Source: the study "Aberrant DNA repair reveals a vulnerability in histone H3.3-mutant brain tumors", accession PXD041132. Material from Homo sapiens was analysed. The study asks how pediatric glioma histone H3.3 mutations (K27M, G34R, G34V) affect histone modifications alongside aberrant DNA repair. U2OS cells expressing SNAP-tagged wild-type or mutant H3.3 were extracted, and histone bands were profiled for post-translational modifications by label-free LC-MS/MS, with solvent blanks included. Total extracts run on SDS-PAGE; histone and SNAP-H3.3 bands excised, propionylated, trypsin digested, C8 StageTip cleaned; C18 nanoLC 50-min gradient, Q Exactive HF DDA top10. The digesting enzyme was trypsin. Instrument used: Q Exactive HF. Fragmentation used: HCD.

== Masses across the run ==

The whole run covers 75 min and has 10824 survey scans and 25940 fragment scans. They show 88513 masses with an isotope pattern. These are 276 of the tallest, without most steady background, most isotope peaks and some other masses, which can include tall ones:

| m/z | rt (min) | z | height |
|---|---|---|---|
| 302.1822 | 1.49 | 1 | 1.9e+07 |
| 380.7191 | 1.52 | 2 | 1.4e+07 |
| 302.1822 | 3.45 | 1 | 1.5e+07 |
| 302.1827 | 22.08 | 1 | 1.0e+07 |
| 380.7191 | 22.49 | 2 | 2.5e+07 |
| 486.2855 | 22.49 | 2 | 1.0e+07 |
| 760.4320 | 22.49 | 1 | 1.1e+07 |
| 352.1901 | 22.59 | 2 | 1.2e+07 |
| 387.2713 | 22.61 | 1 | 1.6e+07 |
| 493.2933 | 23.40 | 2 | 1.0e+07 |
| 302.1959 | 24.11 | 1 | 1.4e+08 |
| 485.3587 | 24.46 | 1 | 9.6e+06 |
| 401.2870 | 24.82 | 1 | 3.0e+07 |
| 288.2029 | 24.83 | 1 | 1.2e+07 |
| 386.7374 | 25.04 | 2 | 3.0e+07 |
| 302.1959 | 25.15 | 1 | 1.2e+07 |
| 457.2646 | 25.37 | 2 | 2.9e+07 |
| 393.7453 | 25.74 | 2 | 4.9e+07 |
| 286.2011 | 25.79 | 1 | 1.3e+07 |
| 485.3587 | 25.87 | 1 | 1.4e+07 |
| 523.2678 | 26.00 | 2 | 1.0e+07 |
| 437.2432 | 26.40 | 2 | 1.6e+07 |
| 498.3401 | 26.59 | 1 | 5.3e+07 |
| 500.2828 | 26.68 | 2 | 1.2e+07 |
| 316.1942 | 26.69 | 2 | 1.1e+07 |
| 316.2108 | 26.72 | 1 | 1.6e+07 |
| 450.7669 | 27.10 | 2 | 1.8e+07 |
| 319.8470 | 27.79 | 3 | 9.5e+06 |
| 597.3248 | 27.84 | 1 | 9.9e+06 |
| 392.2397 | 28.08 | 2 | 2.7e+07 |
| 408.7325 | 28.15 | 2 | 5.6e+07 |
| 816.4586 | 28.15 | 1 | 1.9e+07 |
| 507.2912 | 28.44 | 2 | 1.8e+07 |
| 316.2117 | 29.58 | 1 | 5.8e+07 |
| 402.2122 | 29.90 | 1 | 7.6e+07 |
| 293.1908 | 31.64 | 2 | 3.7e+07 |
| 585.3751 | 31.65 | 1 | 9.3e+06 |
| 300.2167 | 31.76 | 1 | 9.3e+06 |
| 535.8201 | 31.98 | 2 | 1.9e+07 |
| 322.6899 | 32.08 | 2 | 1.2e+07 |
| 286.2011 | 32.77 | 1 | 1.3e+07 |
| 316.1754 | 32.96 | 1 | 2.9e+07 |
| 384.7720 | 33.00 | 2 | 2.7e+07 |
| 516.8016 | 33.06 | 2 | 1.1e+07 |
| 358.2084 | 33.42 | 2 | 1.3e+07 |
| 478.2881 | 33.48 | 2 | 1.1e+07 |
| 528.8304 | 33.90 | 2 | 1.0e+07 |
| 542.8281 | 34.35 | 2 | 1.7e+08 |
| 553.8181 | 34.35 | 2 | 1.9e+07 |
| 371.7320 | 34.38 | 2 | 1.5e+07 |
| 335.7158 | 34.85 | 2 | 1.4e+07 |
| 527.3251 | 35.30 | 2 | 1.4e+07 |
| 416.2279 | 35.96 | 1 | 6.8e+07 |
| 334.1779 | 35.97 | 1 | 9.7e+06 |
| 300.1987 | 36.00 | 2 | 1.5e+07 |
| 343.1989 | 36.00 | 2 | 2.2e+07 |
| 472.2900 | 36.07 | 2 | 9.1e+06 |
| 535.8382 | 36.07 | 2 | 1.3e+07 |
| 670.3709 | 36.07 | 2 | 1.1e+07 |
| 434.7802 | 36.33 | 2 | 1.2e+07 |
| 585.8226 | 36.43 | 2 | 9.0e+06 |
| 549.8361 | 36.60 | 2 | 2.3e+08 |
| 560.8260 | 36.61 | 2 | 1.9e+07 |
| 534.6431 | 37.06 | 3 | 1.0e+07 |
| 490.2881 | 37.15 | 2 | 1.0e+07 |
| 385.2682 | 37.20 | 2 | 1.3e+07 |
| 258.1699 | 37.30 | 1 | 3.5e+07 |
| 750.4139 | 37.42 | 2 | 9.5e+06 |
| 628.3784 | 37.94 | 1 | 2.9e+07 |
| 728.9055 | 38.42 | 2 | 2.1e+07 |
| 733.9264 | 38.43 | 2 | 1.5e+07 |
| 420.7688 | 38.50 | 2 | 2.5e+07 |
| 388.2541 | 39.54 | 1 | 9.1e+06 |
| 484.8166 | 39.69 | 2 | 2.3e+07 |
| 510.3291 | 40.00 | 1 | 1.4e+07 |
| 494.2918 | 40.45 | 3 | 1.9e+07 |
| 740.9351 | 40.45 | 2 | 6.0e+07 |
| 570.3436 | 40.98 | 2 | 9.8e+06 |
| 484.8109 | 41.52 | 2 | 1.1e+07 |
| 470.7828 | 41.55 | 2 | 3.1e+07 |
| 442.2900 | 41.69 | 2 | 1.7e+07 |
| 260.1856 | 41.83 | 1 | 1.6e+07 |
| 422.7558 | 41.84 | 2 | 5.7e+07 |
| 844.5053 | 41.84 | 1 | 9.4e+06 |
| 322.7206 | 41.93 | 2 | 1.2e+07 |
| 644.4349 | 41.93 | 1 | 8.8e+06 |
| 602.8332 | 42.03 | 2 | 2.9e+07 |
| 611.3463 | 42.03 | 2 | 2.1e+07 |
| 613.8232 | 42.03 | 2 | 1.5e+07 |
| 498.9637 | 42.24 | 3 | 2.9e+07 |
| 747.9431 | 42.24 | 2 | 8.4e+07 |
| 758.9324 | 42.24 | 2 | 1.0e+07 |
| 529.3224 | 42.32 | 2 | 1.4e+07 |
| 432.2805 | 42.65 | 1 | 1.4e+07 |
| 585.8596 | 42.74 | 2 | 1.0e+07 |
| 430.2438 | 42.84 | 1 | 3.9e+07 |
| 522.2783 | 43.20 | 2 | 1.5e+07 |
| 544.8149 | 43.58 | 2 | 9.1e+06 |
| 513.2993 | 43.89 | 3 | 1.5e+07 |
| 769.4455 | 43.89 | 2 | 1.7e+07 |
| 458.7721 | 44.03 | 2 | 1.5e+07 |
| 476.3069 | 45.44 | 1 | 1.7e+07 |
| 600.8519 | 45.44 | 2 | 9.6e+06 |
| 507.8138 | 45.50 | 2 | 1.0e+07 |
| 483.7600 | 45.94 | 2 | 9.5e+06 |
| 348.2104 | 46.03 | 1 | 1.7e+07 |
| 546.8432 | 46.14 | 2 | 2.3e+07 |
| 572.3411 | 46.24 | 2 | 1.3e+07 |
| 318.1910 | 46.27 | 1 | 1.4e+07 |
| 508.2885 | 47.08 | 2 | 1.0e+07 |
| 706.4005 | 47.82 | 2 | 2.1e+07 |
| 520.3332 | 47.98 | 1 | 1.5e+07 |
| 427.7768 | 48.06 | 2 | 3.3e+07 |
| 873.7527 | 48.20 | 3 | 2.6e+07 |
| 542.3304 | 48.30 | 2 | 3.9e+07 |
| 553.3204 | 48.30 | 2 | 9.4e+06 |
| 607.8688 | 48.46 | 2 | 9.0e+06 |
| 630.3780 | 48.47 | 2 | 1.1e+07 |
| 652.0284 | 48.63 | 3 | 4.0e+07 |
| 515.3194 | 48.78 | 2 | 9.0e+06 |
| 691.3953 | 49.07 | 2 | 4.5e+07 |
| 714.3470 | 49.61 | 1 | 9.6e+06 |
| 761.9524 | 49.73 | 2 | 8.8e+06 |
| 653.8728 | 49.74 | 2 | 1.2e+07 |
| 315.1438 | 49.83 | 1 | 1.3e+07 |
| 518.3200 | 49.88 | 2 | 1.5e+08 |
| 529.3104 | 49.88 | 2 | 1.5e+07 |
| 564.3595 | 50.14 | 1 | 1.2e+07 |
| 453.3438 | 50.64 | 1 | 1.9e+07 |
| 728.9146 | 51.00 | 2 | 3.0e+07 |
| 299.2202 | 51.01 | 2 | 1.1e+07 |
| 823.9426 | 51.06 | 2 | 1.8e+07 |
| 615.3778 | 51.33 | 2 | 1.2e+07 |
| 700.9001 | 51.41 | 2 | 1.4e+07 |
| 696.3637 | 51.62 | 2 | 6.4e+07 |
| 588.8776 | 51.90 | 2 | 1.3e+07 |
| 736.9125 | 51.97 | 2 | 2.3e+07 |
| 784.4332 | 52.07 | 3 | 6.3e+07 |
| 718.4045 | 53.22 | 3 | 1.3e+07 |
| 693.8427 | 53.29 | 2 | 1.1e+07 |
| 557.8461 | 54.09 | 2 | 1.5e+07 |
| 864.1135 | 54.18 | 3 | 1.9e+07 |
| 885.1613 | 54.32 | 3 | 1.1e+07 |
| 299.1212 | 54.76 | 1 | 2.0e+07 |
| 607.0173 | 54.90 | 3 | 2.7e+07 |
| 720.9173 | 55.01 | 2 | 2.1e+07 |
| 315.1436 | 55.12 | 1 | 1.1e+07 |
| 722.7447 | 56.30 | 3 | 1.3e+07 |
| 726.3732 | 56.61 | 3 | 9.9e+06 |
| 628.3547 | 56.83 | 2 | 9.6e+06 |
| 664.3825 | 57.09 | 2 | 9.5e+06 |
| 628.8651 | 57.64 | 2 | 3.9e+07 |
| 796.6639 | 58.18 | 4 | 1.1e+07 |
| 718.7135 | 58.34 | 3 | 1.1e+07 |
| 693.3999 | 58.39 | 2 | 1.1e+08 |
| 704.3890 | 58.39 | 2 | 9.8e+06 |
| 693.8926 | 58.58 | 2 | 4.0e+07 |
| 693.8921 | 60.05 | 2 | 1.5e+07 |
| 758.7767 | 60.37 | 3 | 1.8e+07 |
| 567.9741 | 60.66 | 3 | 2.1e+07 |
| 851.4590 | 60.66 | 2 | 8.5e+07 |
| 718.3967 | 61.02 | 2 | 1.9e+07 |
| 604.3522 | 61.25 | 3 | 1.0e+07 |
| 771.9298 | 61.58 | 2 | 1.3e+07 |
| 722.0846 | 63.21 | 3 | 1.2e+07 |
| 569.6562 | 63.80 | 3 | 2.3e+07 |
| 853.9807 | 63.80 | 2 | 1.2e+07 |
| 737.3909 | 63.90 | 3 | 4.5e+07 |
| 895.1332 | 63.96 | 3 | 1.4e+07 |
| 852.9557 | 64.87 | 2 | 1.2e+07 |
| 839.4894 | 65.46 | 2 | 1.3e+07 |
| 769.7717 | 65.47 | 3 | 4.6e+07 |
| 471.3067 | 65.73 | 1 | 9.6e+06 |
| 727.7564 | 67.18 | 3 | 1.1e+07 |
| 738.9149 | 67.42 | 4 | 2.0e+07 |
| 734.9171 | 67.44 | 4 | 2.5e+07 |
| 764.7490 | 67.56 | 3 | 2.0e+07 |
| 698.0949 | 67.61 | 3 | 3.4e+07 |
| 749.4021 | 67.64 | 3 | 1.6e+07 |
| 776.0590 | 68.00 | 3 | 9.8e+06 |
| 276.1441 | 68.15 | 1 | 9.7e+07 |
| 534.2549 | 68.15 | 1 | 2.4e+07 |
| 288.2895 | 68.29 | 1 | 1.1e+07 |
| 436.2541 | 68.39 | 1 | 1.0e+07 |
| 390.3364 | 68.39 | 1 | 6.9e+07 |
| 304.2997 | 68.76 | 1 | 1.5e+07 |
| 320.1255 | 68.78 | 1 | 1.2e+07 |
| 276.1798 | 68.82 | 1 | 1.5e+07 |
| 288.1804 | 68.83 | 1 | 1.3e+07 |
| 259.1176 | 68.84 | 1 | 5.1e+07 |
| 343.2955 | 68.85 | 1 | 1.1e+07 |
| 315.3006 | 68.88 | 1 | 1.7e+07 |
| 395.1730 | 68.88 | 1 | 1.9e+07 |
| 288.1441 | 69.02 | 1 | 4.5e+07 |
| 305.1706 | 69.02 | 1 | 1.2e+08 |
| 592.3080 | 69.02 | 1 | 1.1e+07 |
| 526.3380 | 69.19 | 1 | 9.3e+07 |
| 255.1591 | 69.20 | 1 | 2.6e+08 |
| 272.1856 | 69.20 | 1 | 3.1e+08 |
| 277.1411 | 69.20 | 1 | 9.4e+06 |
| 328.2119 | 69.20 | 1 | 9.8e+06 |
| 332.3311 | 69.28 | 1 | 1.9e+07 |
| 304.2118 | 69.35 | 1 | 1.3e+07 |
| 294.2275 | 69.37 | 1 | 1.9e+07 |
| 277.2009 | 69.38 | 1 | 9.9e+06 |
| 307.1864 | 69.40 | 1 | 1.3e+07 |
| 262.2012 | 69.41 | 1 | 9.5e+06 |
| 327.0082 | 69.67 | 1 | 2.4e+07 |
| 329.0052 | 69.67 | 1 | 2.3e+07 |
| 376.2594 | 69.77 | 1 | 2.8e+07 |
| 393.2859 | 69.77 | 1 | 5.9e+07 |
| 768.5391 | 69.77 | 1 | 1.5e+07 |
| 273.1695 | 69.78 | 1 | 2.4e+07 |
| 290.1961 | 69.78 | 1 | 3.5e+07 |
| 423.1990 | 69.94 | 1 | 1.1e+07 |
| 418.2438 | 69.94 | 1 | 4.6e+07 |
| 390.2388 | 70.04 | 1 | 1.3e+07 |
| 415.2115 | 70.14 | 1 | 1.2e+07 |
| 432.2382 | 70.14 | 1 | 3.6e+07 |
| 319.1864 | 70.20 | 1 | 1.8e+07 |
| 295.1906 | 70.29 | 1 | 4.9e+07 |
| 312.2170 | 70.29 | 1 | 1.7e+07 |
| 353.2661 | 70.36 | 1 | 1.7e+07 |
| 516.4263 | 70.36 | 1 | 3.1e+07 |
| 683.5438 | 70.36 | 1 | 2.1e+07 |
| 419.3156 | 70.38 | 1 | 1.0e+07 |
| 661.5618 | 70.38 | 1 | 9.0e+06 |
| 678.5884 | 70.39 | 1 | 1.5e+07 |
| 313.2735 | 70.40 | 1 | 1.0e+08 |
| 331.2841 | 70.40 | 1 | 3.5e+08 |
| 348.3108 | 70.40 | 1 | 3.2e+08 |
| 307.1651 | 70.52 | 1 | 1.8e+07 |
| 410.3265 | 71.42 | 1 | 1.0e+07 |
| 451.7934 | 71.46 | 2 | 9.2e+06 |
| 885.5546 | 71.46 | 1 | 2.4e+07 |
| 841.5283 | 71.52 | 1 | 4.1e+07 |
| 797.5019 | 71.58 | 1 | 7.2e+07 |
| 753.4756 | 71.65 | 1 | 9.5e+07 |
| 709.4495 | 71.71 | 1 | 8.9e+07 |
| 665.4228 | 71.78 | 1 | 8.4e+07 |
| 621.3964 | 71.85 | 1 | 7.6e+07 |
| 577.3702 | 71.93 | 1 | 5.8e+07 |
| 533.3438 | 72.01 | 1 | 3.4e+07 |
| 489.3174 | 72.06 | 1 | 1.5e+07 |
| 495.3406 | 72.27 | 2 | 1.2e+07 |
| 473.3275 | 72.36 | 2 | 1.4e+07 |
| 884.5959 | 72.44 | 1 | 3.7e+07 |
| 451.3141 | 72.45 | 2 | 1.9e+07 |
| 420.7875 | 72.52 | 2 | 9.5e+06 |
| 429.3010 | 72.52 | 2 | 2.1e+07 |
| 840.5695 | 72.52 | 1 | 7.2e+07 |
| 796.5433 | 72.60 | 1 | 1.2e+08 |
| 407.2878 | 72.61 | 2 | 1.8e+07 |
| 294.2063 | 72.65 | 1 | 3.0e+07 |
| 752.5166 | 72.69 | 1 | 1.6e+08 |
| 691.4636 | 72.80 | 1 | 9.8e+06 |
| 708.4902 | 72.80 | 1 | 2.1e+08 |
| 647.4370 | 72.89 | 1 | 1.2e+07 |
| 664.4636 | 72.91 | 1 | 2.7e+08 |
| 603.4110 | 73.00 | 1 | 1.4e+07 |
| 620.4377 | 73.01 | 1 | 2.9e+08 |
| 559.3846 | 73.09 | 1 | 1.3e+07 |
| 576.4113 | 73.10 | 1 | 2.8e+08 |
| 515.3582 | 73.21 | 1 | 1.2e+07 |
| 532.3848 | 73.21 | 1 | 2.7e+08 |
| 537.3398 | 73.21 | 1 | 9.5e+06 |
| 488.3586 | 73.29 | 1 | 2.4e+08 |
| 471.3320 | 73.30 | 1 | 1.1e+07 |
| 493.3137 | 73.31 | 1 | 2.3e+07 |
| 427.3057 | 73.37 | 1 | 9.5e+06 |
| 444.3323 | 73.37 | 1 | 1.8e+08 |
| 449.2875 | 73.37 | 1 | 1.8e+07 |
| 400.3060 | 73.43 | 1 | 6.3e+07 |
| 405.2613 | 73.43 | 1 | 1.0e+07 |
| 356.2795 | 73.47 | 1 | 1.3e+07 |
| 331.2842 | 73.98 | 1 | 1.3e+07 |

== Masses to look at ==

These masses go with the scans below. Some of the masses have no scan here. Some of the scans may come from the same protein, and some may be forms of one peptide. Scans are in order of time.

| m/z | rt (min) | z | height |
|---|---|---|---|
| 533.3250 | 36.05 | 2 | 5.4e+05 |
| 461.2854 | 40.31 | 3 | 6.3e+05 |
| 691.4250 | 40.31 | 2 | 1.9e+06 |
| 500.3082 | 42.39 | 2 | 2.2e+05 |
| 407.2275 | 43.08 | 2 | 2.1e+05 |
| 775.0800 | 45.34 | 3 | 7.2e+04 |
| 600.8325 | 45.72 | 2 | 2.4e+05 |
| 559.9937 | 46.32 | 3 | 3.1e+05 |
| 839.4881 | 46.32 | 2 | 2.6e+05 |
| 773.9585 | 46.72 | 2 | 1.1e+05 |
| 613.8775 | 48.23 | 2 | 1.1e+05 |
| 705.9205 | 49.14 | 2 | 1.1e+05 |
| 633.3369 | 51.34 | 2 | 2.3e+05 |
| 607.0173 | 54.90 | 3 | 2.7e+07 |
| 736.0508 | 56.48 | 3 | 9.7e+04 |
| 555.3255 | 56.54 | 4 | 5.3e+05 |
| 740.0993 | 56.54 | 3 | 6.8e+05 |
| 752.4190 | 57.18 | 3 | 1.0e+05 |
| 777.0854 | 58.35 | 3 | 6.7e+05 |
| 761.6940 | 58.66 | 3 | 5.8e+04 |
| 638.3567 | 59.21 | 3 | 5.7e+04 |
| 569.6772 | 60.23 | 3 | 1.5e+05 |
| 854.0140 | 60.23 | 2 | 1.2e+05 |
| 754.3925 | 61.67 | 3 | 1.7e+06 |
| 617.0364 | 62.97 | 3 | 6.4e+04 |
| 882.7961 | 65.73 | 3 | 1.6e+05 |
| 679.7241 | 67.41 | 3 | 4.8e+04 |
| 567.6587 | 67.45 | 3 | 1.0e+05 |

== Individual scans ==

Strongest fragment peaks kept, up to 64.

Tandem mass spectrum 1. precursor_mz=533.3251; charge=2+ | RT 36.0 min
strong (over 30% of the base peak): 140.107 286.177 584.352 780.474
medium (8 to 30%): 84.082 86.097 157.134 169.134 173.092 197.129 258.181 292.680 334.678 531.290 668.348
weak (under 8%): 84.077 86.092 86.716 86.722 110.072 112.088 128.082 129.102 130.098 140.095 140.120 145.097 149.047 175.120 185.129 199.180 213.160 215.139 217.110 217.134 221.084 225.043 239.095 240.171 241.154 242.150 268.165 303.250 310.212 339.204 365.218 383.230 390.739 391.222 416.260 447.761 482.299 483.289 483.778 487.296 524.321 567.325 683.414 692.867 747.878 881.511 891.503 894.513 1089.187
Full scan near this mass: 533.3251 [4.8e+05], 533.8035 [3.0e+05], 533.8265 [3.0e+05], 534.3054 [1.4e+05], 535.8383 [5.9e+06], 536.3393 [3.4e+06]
Ion assignments:
imm(R-NH3) 112.088
a1+ 157.134
internal PV-CO 169.134
y1+ 175.120
internal PV 197.129
internal GK[Propionyl] 242.150
a2+ 258.181
b2-H2O+ 268.165
b2+ 286.177
y5++ 292.680
internal PGK[Propionyl] 339.204
b3-H2O+ 365.218
b3+ 383.230
y7++ 390.739
b4+ 482.299
y4+ 487.296
prec-H2O++ 524.321
y5-NH3+ 567.325
y5+ 584.352
y6+ 683.414
y7+ 780.474
ID: K[Propionyl]TPVPGK[Propionyl]AR (90%)
Protein: Ras-related protein Rap-1b (RAP1B, P61224) (or a close relative)

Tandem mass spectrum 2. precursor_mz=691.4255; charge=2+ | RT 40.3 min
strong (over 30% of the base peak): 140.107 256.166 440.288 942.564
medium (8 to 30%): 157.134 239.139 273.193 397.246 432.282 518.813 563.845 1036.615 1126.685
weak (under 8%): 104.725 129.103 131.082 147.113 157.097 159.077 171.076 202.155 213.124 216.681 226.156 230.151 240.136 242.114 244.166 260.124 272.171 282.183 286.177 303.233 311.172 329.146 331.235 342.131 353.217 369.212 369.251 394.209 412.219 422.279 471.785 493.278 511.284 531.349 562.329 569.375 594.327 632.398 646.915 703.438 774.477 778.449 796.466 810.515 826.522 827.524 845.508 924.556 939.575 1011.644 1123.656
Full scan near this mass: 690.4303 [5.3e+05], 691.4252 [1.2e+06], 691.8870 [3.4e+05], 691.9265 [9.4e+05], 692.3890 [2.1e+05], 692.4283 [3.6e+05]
Ion assignments:
y1-H2O+ 129.103
y1+ 147.113
b2-NH3+ 239.139
b2+ 256.166
internal TK[Propionyl] 286.177
y2+ 331.235
b3+ 369.251
internal PSIV 397.246
internal NPSI 412.219
b4-H2O+ 422.279
y3+ 432.282
b4+ 440.288
y8++ 471.785
y4+ 531.349
y10++ 563.845
y7-H2O+ 810.515
y8-H2O+ 924.556
y8+ 942.564
y10+ 1126.685
ID: AK[Propionyl]LANPSIVTK[Propionyl]K (85%); anything else (15%)
Protein: DNA polymerase zeta catalytic subunit (REV3L, O60673)

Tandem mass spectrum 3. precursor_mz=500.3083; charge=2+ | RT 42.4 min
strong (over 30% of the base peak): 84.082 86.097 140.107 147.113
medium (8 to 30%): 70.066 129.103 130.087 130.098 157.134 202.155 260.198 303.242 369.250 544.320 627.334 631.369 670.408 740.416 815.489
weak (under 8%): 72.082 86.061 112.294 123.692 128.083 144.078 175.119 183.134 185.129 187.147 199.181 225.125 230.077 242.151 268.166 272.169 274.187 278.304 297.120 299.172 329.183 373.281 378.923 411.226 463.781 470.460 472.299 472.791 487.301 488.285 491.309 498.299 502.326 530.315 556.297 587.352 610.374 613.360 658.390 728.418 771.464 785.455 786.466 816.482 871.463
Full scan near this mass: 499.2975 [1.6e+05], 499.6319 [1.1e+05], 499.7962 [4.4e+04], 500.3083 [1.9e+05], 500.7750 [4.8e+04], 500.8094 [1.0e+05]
Ion assignments:
imm(K-NH3) 84.082
imm(L/I) 86.097
y1-H2O+ 129.103
y1-NH3+ 130.087
y1+ 147.113
a1+ 157.134
y2+ 260.198
b3+ 369.250
y3+ 373.281
prec-H2O++ 491.309
b4+ 498.299
y4+ 502.326
y5-H2O+ 613.360
b5+ 627.334
y5+ 631.369
b6+ 740.416
y7+ 815.489
ID: K[Propionyl]AIEELLK (65%); [Propionyl]-KAIEELLK (25%)
Localization is not certain.
Protein: Protein POLR1D, isoform 2 (POLR1D, P0DPB5)

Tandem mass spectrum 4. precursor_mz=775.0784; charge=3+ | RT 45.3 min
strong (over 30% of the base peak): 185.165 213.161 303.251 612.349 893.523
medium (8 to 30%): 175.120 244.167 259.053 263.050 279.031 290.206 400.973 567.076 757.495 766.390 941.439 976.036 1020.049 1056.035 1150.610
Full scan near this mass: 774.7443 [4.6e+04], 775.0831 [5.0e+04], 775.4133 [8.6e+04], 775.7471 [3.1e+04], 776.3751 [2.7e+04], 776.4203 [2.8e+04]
Ion assignments:
a2+ 185.165
b2+ 213.161
y2+ 244.167
y5+ 612.349
y7+ 893.523
ID: VLAGQTLDINM[Oxidation]AGEPK[Propionyl]PDRPK isolated at M+1 (40%); anything else (60%)
Protein: RNA-binding protein Raly (RALY, Q9UKM9), if the peptide is right

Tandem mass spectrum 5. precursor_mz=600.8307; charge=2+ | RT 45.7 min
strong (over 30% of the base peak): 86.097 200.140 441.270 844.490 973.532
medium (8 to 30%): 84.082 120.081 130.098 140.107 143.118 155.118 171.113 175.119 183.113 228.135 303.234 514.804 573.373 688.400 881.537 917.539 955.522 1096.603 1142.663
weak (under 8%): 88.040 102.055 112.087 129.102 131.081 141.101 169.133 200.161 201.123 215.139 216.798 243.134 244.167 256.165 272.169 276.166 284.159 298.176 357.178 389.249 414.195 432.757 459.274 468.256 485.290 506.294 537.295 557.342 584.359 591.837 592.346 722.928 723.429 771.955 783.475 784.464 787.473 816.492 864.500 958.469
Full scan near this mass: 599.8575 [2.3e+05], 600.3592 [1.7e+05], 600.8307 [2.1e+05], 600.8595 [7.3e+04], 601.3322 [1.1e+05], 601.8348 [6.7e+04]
Ion assignments:
imm(L/I) 86.097
imm(D) 88.040
imm(E) 102.055
imm(R-NH3) 112.087
y1+ 175.119
a2+ 200.140
internal LT 215.139
b2+ 228.135
internal IE 243.134
y2+ 276.166
b3+ 357.178
y3+ 389.249
b4+ 414.195
y4+ 573.373
y5+ 688.400
y6+ 787.473
y7+ 844.490
y8-H2O+ 955.522
y8+ 973.532
ID: NIEGVDK[Propionyl]LTR (90%)
Protein: Protein phosphatase 1 regulatory subunit 7 (PPP1R7, Q15435)

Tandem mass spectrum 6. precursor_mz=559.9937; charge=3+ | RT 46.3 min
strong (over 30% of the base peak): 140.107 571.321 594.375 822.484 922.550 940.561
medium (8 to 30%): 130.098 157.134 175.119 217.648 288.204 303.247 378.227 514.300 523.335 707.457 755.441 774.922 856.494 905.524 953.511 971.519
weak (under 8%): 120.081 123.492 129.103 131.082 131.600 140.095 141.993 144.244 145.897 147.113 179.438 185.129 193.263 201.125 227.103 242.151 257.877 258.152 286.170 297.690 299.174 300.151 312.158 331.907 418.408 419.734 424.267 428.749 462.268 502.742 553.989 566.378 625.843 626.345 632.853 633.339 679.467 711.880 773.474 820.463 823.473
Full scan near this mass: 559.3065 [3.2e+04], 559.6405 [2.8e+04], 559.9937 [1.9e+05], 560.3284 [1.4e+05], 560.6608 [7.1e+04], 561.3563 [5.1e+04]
Ion assignments:
internal AL-CO 157.134
y1+ 175.119
internal AL 185.129
internal PE 227.103
internal K[Propionyl]G 242.151
y2+ 288.204
b6++ 297.690
y6++ 378.227
b4+ 424.267
y7++ 428.749
b9++ 462.268
y4+ 514.300
b5+ 523.335
prec-H2O+++ 553.989
a6+ 566.378
y5+ 571.321
b6+ 594.375
a7+ 679.467
b7+ 707.457
y6+ 755.441
b8+ 822.484
y7+ 856.494
b9-H2O+ 905.524
y8-H2O+ 953.511
y8+ 971.519
ID: RPVAVALDTK[Propionyl]GPEIR (90%)
Protein: Pyruvate kinase PKM (PKM, P14618)

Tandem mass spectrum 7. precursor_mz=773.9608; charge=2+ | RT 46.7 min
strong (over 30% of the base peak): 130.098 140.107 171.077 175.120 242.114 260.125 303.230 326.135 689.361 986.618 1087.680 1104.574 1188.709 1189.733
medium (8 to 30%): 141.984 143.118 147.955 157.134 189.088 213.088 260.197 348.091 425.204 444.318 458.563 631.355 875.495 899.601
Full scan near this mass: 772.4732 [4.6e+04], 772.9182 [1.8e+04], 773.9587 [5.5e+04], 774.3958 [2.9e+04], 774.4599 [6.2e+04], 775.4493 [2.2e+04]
Ion assignments:
b2-H2O+ 171.077
b2+ 189.088
b3-H2O+ 242.114
b3+ 260.125
y2+ 260.197
y3+ 444.318
y7+ 899.601
y8+ 986.618
y9+ 1087.680
y10+ 1188.709
ID: STAVTTSSAK[Propionyl]IK[Propionyl]LK (85%); anything else (15%)
Protein: RNA-binding protein Raly (RALY, Q9UKM9)

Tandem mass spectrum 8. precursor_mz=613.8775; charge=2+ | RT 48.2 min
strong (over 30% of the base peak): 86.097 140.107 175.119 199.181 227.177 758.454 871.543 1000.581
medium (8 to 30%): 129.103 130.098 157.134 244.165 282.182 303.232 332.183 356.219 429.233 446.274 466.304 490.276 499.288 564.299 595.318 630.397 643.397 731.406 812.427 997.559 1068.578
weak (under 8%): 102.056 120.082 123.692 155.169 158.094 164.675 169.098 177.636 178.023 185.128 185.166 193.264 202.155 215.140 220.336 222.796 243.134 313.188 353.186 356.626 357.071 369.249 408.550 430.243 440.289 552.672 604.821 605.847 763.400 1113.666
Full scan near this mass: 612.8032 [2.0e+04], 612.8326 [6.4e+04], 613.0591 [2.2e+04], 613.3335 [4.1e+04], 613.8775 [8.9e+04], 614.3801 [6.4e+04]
Ion assignments:
imm(L/I) 86.097
imm(E) 102.056
y1-NH3+ 158.094
y1+ 175.119
a2+ 199.181
internal LE-CO 215.140
b2+ 227.177
internal LE 243.134
internal QK[Propionyl] 313.188
b3+ 356.219
y3+ 446.274
y4+ 630.397
y5+ 758.454
y6+ 871.543
y7+ 1000.581
y8+ 1113.666
ID: LLELQK[Propionyl]SK[Propionyl]R (90%)
Protein: Snurportin-1 (SNUPN, O95149)

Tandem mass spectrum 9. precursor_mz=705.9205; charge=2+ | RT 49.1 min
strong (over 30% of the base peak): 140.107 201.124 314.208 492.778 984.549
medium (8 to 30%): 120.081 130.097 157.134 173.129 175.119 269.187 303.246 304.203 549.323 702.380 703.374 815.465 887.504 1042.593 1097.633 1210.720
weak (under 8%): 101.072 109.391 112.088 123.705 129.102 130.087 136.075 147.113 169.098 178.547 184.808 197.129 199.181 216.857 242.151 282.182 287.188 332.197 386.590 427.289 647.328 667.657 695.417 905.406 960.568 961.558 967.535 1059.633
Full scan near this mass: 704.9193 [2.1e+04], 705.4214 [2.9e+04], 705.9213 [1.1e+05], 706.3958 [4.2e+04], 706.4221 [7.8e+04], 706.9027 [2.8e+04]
Ion assignments:
imm(R-NH3) 112.088
a2+ 173.129
y1+ 175.119
b2+ 201.124
internal PK[Propionyl] 282.182
b3+ 314.208
b4+ 427.289
y9++ 492.778
y10++ 549.323
y7+ 703.374
y8+ 887.504
y9+ 984.549
y10+ 1097.633
y11+ 1210.720
ID: TVLLPK[Propionyl]SGGVVER (90%)
Protein: Polyribonucleotide 5'-hydroxyl-kinase Clp1 (CLP1, Q92989)

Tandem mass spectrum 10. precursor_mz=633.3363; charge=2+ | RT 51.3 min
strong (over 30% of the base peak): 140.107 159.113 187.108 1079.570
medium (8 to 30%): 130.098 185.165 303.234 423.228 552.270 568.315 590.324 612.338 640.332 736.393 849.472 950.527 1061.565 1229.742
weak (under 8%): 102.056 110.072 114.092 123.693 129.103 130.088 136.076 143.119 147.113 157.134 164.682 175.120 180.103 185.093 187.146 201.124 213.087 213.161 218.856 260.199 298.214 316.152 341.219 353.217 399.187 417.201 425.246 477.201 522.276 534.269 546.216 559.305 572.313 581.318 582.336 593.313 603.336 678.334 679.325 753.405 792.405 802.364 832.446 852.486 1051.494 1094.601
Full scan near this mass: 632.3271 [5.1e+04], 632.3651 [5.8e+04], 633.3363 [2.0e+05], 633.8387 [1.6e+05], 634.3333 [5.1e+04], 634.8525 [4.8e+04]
Ion assignments:
imm(E) 102.056
y1-H2O+ 129.103
y1-NH3+ 130.088
y1+ 147.113
a2+ 159.113
b2+ 187.108
y2+ 260.199
b3+ 316.152
b4-H2O+ 399.187
b4+ 417.201
y6++ 425.246
internal K[Lactyl]EM[Oxidation] 477.201
y5+ 736.393
y6-NH3+ 832.446
y6+ 849.472
y7+ 950.527
y8-H2O+ 1061.565
y8+ 1079.570
ID: SVETLK[Lactyl]EM[Oxidation]IK (75%); anything else (25%)
Protein: Pyruvate kinase PKM (PKM, P14618), if the peptide is right

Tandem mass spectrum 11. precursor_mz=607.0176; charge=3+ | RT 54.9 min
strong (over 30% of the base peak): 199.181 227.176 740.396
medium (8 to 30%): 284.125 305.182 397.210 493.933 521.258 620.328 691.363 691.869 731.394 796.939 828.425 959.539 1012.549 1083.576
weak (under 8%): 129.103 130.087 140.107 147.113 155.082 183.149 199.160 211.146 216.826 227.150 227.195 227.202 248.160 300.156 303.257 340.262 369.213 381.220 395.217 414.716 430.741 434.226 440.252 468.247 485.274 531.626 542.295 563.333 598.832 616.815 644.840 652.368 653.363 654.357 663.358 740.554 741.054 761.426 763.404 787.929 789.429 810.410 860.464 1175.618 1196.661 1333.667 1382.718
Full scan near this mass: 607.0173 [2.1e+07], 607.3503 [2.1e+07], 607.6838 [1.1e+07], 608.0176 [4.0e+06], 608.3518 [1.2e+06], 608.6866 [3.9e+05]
Ion assignments:
y1-H2O+ 129.103
y1-NH3+ 130.087
y1+ 147.113
internal PG 155.082
internal LP-CO 183.149
a2+ 199.181
internal LP 211.146
b2+ 227.176
y2+ 248.160
internal PGE 284.125
internal GEL 300.156
y3+ 305.182
b3+ 340.262
internal LPGE 397.210
y8++ 414.716
y4+ 434.226
internal PGELA 468.247
y14+++ 493.933
y5+ 521.258
y15+++ 531.626
y10++ 542.295
y11++ 598.832
y6+ 620.328
internal PGELAK[Propionyl] 652.368
y12-H2O++ 654.357
y12++ 663.358
y7+ 691.363
y13++ 691.869
y14-H2O++ 731.394
y14++ 740.396
y15-H2O++ 787.929
y15++ 796.939
y8-H2O+ 810.410
y8+ 828.425
y9+ 1012.549
y10+ 1083.576
y11+ 1196.661
ID: LLLPGELAK[Propionyl]HAVSEGTK (90%)
Protein: Histone H2B type 1-D (H2BC5, P58876) (or a close relative)

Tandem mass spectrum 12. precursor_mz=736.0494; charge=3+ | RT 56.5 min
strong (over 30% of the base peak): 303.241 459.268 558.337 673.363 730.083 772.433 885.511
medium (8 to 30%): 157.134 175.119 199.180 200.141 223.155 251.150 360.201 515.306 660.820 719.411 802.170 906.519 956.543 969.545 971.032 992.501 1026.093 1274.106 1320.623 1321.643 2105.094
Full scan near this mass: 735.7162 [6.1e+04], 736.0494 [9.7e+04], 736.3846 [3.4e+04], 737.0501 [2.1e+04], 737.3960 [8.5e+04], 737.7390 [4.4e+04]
Ion assignments:
y1+ 175.119
b2+ 200.141
y3+ 360.201
y4+ 459.268
b4+ 515.306
y5+ 558.337
b12++ 660.820
y6+ 673.363
y7+ 772.433
y8+ 885.511
y9+ 956.543
b9+ 992.501
b12+ 1320.623
ID: KAMK[Propionyl]GFGTDEQAIVDVVANR isolated at M+1 (75%); anything else (25%)
Protein: Annexin A7 (ANXA7, P20073), if the peptide is right

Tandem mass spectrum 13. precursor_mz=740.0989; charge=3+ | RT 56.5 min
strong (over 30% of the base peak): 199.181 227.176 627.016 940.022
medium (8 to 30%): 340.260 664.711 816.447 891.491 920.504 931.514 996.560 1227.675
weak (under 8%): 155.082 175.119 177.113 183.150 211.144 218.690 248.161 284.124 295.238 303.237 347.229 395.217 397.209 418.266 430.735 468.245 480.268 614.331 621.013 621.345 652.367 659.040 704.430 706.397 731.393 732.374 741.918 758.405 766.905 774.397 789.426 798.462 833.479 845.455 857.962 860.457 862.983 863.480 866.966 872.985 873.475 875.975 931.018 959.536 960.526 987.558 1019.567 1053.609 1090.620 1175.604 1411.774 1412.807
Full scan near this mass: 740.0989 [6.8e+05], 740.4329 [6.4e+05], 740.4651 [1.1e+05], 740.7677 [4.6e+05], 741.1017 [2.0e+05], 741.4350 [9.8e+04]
Against scan 11, this peptide measures about 399.24 Da heavier. Recurring here: scan 11's b2+, b3+ and y2+. Shifted by that mass: that scan's y3+ to 704.430 (y7+ here), y4+ to 833.479 (y8+ here), y5+ to 920.504 (y9+ here), y6+ to 1019.567 (y10+ here), y7+ to 1090.620 (y11+ here).
Ion assignments:
internal PG 155.082
internal LP-CO 183.150
a2+ 199.181
internal LP 211.144
b2+ 227.176
y2+ 248.161
internal PGE 284.124
b3+ 340.260
y3+ 347.229
internal LPGE 397.209
y4+ 418.266
internal PGELA 468.245
y12++ 614.331
y18+++ 627.016
internal PGELAK[Propionyl] 652.367
y19+++ 664.711
y7+ 704.430
y13++ 706.397
y14++ 741.918
y15++ 798.462
y8-NH3+ 816.447
y8+ 833.479
y16++ 862.983
y16++ iso1 863.480
y17++ 891.491
y9+ 920.504
y18-H2O++ 931.018
y18-NH3++ 931.514
y18++ 940.022
y19-H2O++ 987.558
y19++ 996.560
y10+ 1019.567
y11+ 1090.620
y12+ 1227.675
y13+ 1411.774
ID: LLLPGELAK[Propionyl]HAVSEGTKAVTK (90%)
Protein: Histone H2B type 1-D (H2BC5, P58876) (or a close relative)

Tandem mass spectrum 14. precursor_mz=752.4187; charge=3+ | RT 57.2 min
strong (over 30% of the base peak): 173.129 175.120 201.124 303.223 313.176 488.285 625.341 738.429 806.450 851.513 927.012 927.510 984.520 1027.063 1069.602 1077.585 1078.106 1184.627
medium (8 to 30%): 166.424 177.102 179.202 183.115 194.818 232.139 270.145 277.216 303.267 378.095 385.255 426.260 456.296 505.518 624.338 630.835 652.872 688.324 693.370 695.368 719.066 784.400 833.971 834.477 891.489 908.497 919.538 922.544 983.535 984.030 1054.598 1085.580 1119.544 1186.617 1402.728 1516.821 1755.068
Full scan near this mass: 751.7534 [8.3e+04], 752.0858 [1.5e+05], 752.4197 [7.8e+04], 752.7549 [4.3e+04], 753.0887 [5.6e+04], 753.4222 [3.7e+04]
Ion assignments:
a2+ 173.129
y1+ 175.120
b2-H2O+ 183.115
b2+ 201.124
b3-H2O+ 270.145
y4++ 313.176
y6++ 426.260
y3+ 488.285
y4+ 625.341
b13-NH3++ 693.370
y5+ 738.429
b15-NH3++ 806.450
y13++ 833.971
y6-NH3+ 834.477
y6+ 851.513
y14++ 891.489
y7+ 922.544
y15++ 927.012
y15++ iso1 927.510
y16++ 983.535
y16++ iso1 984.030
y17++ 1027.063
b10+ 1069.602
y18++ 1077.585
b11+ 1184.627
b13+ 1402.728
ID: VTSIADRLNVDFALIHK[Propionyl]ER isolated at M+2 (90%)
Protein: Ribose-phosphate pyrophosphokinase 1 (PRPS1, P60891)

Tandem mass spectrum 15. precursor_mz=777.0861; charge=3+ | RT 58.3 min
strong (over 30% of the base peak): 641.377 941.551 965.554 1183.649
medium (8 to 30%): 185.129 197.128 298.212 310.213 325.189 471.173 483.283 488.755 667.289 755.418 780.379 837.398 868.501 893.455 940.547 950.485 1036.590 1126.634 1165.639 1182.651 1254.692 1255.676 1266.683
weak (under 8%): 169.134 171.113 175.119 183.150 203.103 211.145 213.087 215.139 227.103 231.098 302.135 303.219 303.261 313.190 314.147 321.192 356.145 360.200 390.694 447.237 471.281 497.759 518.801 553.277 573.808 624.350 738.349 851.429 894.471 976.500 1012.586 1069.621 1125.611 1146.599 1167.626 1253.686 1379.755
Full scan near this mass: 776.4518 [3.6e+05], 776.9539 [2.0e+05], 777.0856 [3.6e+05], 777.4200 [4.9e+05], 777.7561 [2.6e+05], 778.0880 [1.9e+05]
Ion assignments: no ion series assigned
ID: none found

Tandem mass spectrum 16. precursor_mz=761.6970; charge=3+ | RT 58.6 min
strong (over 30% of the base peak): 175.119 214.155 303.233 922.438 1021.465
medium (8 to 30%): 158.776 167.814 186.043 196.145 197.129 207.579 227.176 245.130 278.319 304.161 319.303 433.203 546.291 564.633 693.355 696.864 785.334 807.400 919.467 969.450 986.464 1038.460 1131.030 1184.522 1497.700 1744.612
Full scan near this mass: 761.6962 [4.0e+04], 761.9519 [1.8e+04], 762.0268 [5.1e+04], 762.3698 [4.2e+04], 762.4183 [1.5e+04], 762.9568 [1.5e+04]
Ion assignments:
y1+ 175.119
a2+ 214.155
internal PF 245.130
y2+ 304.161
y3+ 433.203
y4+ 546.291
y5+ 693.355
y6+ 807.400
y7+ 922.438
b9-NH3+ 969.450
b9+ 986.464
y17++ 1021.465
y9+ 1184.522
ID: QLPFRGDDGIFDDNFIEER (99%)
Protein: Sorting nexin-3 (SNX3, O60493)

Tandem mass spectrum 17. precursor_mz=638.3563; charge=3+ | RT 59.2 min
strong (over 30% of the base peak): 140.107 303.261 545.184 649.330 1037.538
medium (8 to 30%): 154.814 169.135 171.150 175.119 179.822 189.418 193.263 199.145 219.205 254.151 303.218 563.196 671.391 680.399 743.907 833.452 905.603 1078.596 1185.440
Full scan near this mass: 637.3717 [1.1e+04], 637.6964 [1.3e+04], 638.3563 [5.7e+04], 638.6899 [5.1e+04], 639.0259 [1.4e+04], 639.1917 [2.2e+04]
Ion assignments:
a2+ 171.150
y1+ 175.119
b2+ 199.145
internal PVG 254.151
y5+ 649.330
b7+ 680.399
y13++ 743.907
y6+ 833.452
y8+ 1037.538
ID: VVVEPVGPVGFK[Propionyl]PETFR (40%); anything else (60%)
Protein: Large ribosomal subunit protein mL37 (MRPL37, Q9BZE1), if the peptide is right

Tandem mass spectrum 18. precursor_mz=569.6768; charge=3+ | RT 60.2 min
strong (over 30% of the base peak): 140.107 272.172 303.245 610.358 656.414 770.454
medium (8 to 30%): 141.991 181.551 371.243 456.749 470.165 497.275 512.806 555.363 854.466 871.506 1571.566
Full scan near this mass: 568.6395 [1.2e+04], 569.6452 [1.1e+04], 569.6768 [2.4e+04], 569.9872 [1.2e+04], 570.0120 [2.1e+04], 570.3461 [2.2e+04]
Ion assignments:
y2+ 272.172
y3+ 371.243
b5+ 497.275
y4+ 555.363
b6+ 610.358
y5+ 656.414
y6+ 770.454
y7-NH3+ 854.466
y7+ 871.506
ID: SPALQILLTNTK[Propionyl]VPR (90%)
Protein: Mevalonate kinase (MVK, Q03426)

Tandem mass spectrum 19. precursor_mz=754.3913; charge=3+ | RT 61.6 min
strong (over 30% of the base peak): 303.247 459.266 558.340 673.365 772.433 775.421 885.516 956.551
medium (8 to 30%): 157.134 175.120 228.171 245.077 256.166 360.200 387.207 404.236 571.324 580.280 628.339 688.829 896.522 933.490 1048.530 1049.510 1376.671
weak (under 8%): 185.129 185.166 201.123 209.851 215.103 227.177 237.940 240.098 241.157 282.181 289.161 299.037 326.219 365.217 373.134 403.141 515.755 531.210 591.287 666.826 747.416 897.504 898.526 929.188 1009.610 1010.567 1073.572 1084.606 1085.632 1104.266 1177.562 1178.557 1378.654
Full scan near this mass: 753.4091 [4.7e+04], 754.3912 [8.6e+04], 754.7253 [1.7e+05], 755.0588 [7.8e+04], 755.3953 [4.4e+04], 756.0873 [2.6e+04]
Ion assignments:
a1+ 157.134
y1+ 175.120
b1+ 185.129
internal VD 215.103
a2+ 228.171
internal DE 245.077
b2+ 256.166
y2+ 289.161
y3+ 360.200
internal DEQ 373.134
b3+ 387.207
y4+ 459.266
b9-H2O++ 515.755
y5+ 558.340
b4+ 571.324
b10-H2O++ 580.280
y6+ 673.365
b12++ 688.829
y7+ 772.433
b6+ 775.421
y8+ 885.516
b8+ 933.490
y9+ 956.551
b9+ 1048.530
y10+ 1084.606
b10+ 1177.562
b10+ iso1 1178.557
b12+ 1376.671
ID: [Propionyl]-KAMK[Propionyl]GFGTDEQAIVDVVANR (85%); anything else (15%)
Protein: Annexin A7 (ANXA7, P20073)

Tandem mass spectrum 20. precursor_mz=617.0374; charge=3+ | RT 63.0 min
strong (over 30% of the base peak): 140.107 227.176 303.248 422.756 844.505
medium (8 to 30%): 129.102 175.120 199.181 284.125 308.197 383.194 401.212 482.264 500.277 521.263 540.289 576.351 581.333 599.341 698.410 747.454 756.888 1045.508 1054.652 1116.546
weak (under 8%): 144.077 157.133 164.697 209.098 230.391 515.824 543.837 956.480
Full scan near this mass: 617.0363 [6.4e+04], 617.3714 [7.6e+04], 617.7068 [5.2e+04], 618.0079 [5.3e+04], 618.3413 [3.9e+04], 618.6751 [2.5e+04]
Ion assignments:
y1+ 175.120
internal PPL 308.197
b3-H2O+ 383.194
y7++ 422.756
b4-H2O+ 482.264
b4+ 500.277
y10++ 576.351
b5-H2O+ 581.333
b5+ 599.341
b6+ 698.410
y6+ 747.454
y7+ 844.505
y9+ 1054.652
ID: ESK[Propionyl]VVVPPLPGK[Propionyl]AFLR (35%); anything else (65%)
Protein: Sorting nexin-3 (SNX3, O60493), if the peptide is right

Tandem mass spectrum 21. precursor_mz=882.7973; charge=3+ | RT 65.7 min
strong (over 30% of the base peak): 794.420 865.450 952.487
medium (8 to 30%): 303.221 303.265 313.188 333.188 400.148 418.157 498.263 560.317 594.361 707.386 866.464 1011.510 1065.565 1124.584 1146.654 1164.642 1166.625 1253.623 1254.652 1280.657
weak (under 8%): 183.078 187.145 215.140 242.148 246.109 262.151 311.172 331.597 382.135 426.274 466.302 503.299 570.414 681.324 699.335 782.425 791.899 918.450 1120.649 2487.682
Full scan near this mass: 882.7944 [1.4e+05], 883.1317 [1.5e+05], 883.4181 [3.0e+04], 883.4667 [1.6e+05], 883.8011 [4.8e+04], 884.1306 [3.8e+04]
Ion assignments:
internal TI-CO 187.145
internal TI 215.140
internal QI 242.148
a3+ 246.109
y2+ 262.151
internal K[Propionyl]Q 313.188
y3+ 333.188
b5-H2O+ 400.148
b5+ 418.157
internal LK[Propionyl]Q 426.274
internal PALK[Propionyl] 466.302
y5+ 503.299
y6+ 560.317
internal PALK[Propionyl]Q 594.361
b8-H2O+ 681.324
b8+ 699.335
y7+ 707.386
y8+ 794.420
y9+ 865.450
y10+ 952.487
b10+ 1011.510
y11+ 1065.565
b11+ 1124.584
y12+ 1166.625
b12+ 1253.623
y13+ 1280.657
ID: SADGSPALK[Propionyl]QIEINTISASFGGLASR (90%)
Protein: Glutathione synthetase (GSS, P48637)

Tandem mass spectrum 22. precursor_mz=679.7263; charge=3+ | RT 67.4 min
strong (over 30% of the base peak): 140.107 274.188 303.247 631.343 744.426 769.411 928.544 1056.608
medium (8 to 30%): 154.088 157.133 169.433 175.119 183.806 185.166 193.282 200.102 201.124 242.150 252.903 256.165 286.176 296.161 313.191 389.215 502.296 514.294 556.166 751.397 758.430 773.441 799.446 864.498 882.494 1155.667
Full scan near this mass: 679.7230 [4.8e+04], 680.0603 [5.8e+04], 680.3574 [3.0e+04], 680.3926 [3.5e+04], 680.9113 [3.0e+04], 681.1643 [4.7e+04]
Ion assignments:
y1+ 175.119
y2+ 274.188
b2+ 286.176
y3+ 389.215
y4+ 502.296
y5+ 631.343
y6+ 744.426
b7-H2O+ 751.397
b7+ 769.411
b8+ 882.494
y7+ 928.544
y8+ 1056.608
y9+ 1155.667
ID: TK[Propionyl]IDPSALVQK[Propionyl]LELDVR (90%)
Protein: Ribosome biogenesis protein SLX9 homolog (SLX9, Q9NSI2)

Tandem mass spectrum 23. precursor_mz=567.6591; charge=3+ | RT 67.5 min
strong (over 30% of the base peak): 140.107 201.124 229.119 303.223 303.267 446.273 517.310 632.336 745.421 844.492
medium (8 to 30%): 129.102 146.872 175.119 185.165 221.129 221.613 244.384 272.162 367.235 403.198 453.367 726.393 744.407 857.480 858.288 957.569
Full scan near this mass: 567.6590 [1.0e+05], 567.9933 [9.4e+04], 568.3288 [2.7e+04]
Ion assignments:
y1+ 175.119
a2+ 201.124
b2+ 229.119
internal SK[Propionyl] 272.162
y3+ 446.273
y4+ 517.310
y5+ 632.336
b6-H2O+ 726.393
b6+ 744.407
y6+ 745.421
y7+ 844.492
b7+ 857.480
y8+ 957.569
ID: DLLSK[Propionyl]MLVIDASK[Propionyl]R (80%); anything else (20%)
Protein: Mitogen-activated protein kinase 8 (MAPK8, P45983), if the peptide is right

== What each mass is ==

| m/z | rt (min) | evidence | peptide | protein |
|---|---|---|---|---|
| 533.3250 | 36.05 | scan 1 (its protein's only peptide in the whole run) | K[Propionyl]TPVPGK[Propionyl]AR | RAP1B (or a close relative) (rests on one peptide) |
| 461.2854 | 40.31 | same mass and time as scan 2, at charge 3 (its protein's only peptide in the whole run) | AK[Propionyl]LANPSIVTK[Propionyl]K | REV3L (rests on one peptide) |
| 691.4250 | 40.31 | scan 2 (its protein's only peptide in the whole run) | AK[Propionyl]LANPSIVTK[Propionyl]K | REV3L (rests on one peptide) |
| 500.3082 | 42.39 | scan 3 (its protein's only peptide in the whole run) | K[Propionyl]AIEELLK (site uncertain) | POLR1D (rests on one peptide) |
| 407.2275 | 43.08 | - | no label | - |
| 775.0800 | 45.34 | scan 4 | VLAGQTLDINM[Oxidation]AGEPK[Propionyl]PDRPK isolated at M+1 (only a guess) | RALY, if the peptide is right |
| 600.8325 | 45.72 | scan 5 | NIEGVDK[Propionyl]LTR | PPP1R7 |
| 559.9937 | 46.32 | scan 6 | RPVAVALDTK[Propionyl]GPEIR | PKM |
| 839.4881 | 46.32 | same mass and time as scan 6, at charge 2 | RPVAVALDTK[Propionyl]GPEIR | PKM |
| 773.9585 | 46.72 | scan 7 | STAVTTSSAK[Propionyl]IK[Propionyl]LK | RALY |
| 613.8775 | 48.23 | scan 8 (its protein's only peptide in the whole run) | LLELQK[Propionyl]SK[Propionyl]R | SNUPN (rests on one peptide) |
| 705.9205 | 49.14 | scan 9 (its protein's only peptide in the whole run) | TVLLPK[Propionyl]SGGVVER | CLP1 (rests on one peptide) |
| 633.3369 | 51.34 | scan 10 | SVETLK[Lactyl]EM[Oxidation]IK (uncertain) | PKM, if the peptide is right |
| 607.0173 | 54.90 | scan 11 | LLLPGELAK[Propionyl]HAVSEGTK | H2BC5 (or a close relative) |
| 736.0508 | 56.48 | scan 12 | KAMK[Propionyl]GFGTDEQAIVDVVANR isolated at M+1 (uncertain) | ANXA7, if the peptide is right |
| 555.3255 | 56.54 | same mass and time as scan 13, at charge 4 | LLLPGELAK[Propionyl]HAVSEGTKAVTK | H2BC5 (or a close relative) |
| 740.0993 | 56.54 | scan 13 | LLLPGELAK[Propionyl]HAVSEGTKAVTK | H2BC5 (or a close relative) |
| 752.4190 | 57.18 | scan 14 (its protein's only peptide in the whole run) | VTSIADRLNVDFALIHK[Propionyl]ER isolated at M+2 | PRPS1 (rests on one peptide) |
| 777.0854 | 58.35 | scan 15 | no label | - |
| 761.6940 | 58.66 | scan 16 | QLPFRGDDGIFDDNFIEER | SNX3 |
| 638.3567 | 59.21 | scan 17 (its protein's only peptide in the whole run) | VVVEPVGPVGFK[Propionyl]PETFR (only a guess) | MRPL37, if the peptide is right (rests on one peptide) |
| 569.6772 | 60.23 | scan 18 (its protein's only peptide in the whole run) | SPALQILLTNTK[Propionyl]VPR | MVK (rests on one peptide) |
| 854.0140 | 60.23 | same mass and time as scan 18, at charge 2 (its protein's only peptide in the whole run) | SPALQILLTNTK[Propionyl]VPR | MVK (rests on one peptide) |
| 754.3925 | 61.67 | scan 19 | [Propionyl]-KAMK[Propionyl]GFGTDEQAIVDVVANR | ANXA7 |
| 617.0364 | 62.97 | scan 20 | ESK[Propionyl]VVVPPLPGK[Propionyl]AFLR (only a guess) | SNX3, if the peptide is right |
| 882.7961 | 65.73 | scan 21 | SADGSPALK[Propionyl]QIEINTISASFGGLASR | GSS |
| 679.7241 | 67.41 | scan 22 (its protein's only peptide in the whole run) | TK[Propionyl]IDPSALVQK[Propionyl]LELDVR | SLX9 (rests on one peptide) |
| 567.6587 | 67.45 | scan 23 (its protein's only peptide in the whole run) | DLLSK[Propionyl]MLVIDASK[Propionyl]R (uncertain) | MAPK8, if the peptide is right (rests on one peptide) |

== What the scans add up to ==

- Scans 11 and 13: 2 peptides of Histone H2B type 1-D (H2BC5, P58876). These scans cover residues 101-121 of its 126 residues. Each could also come from a close relative.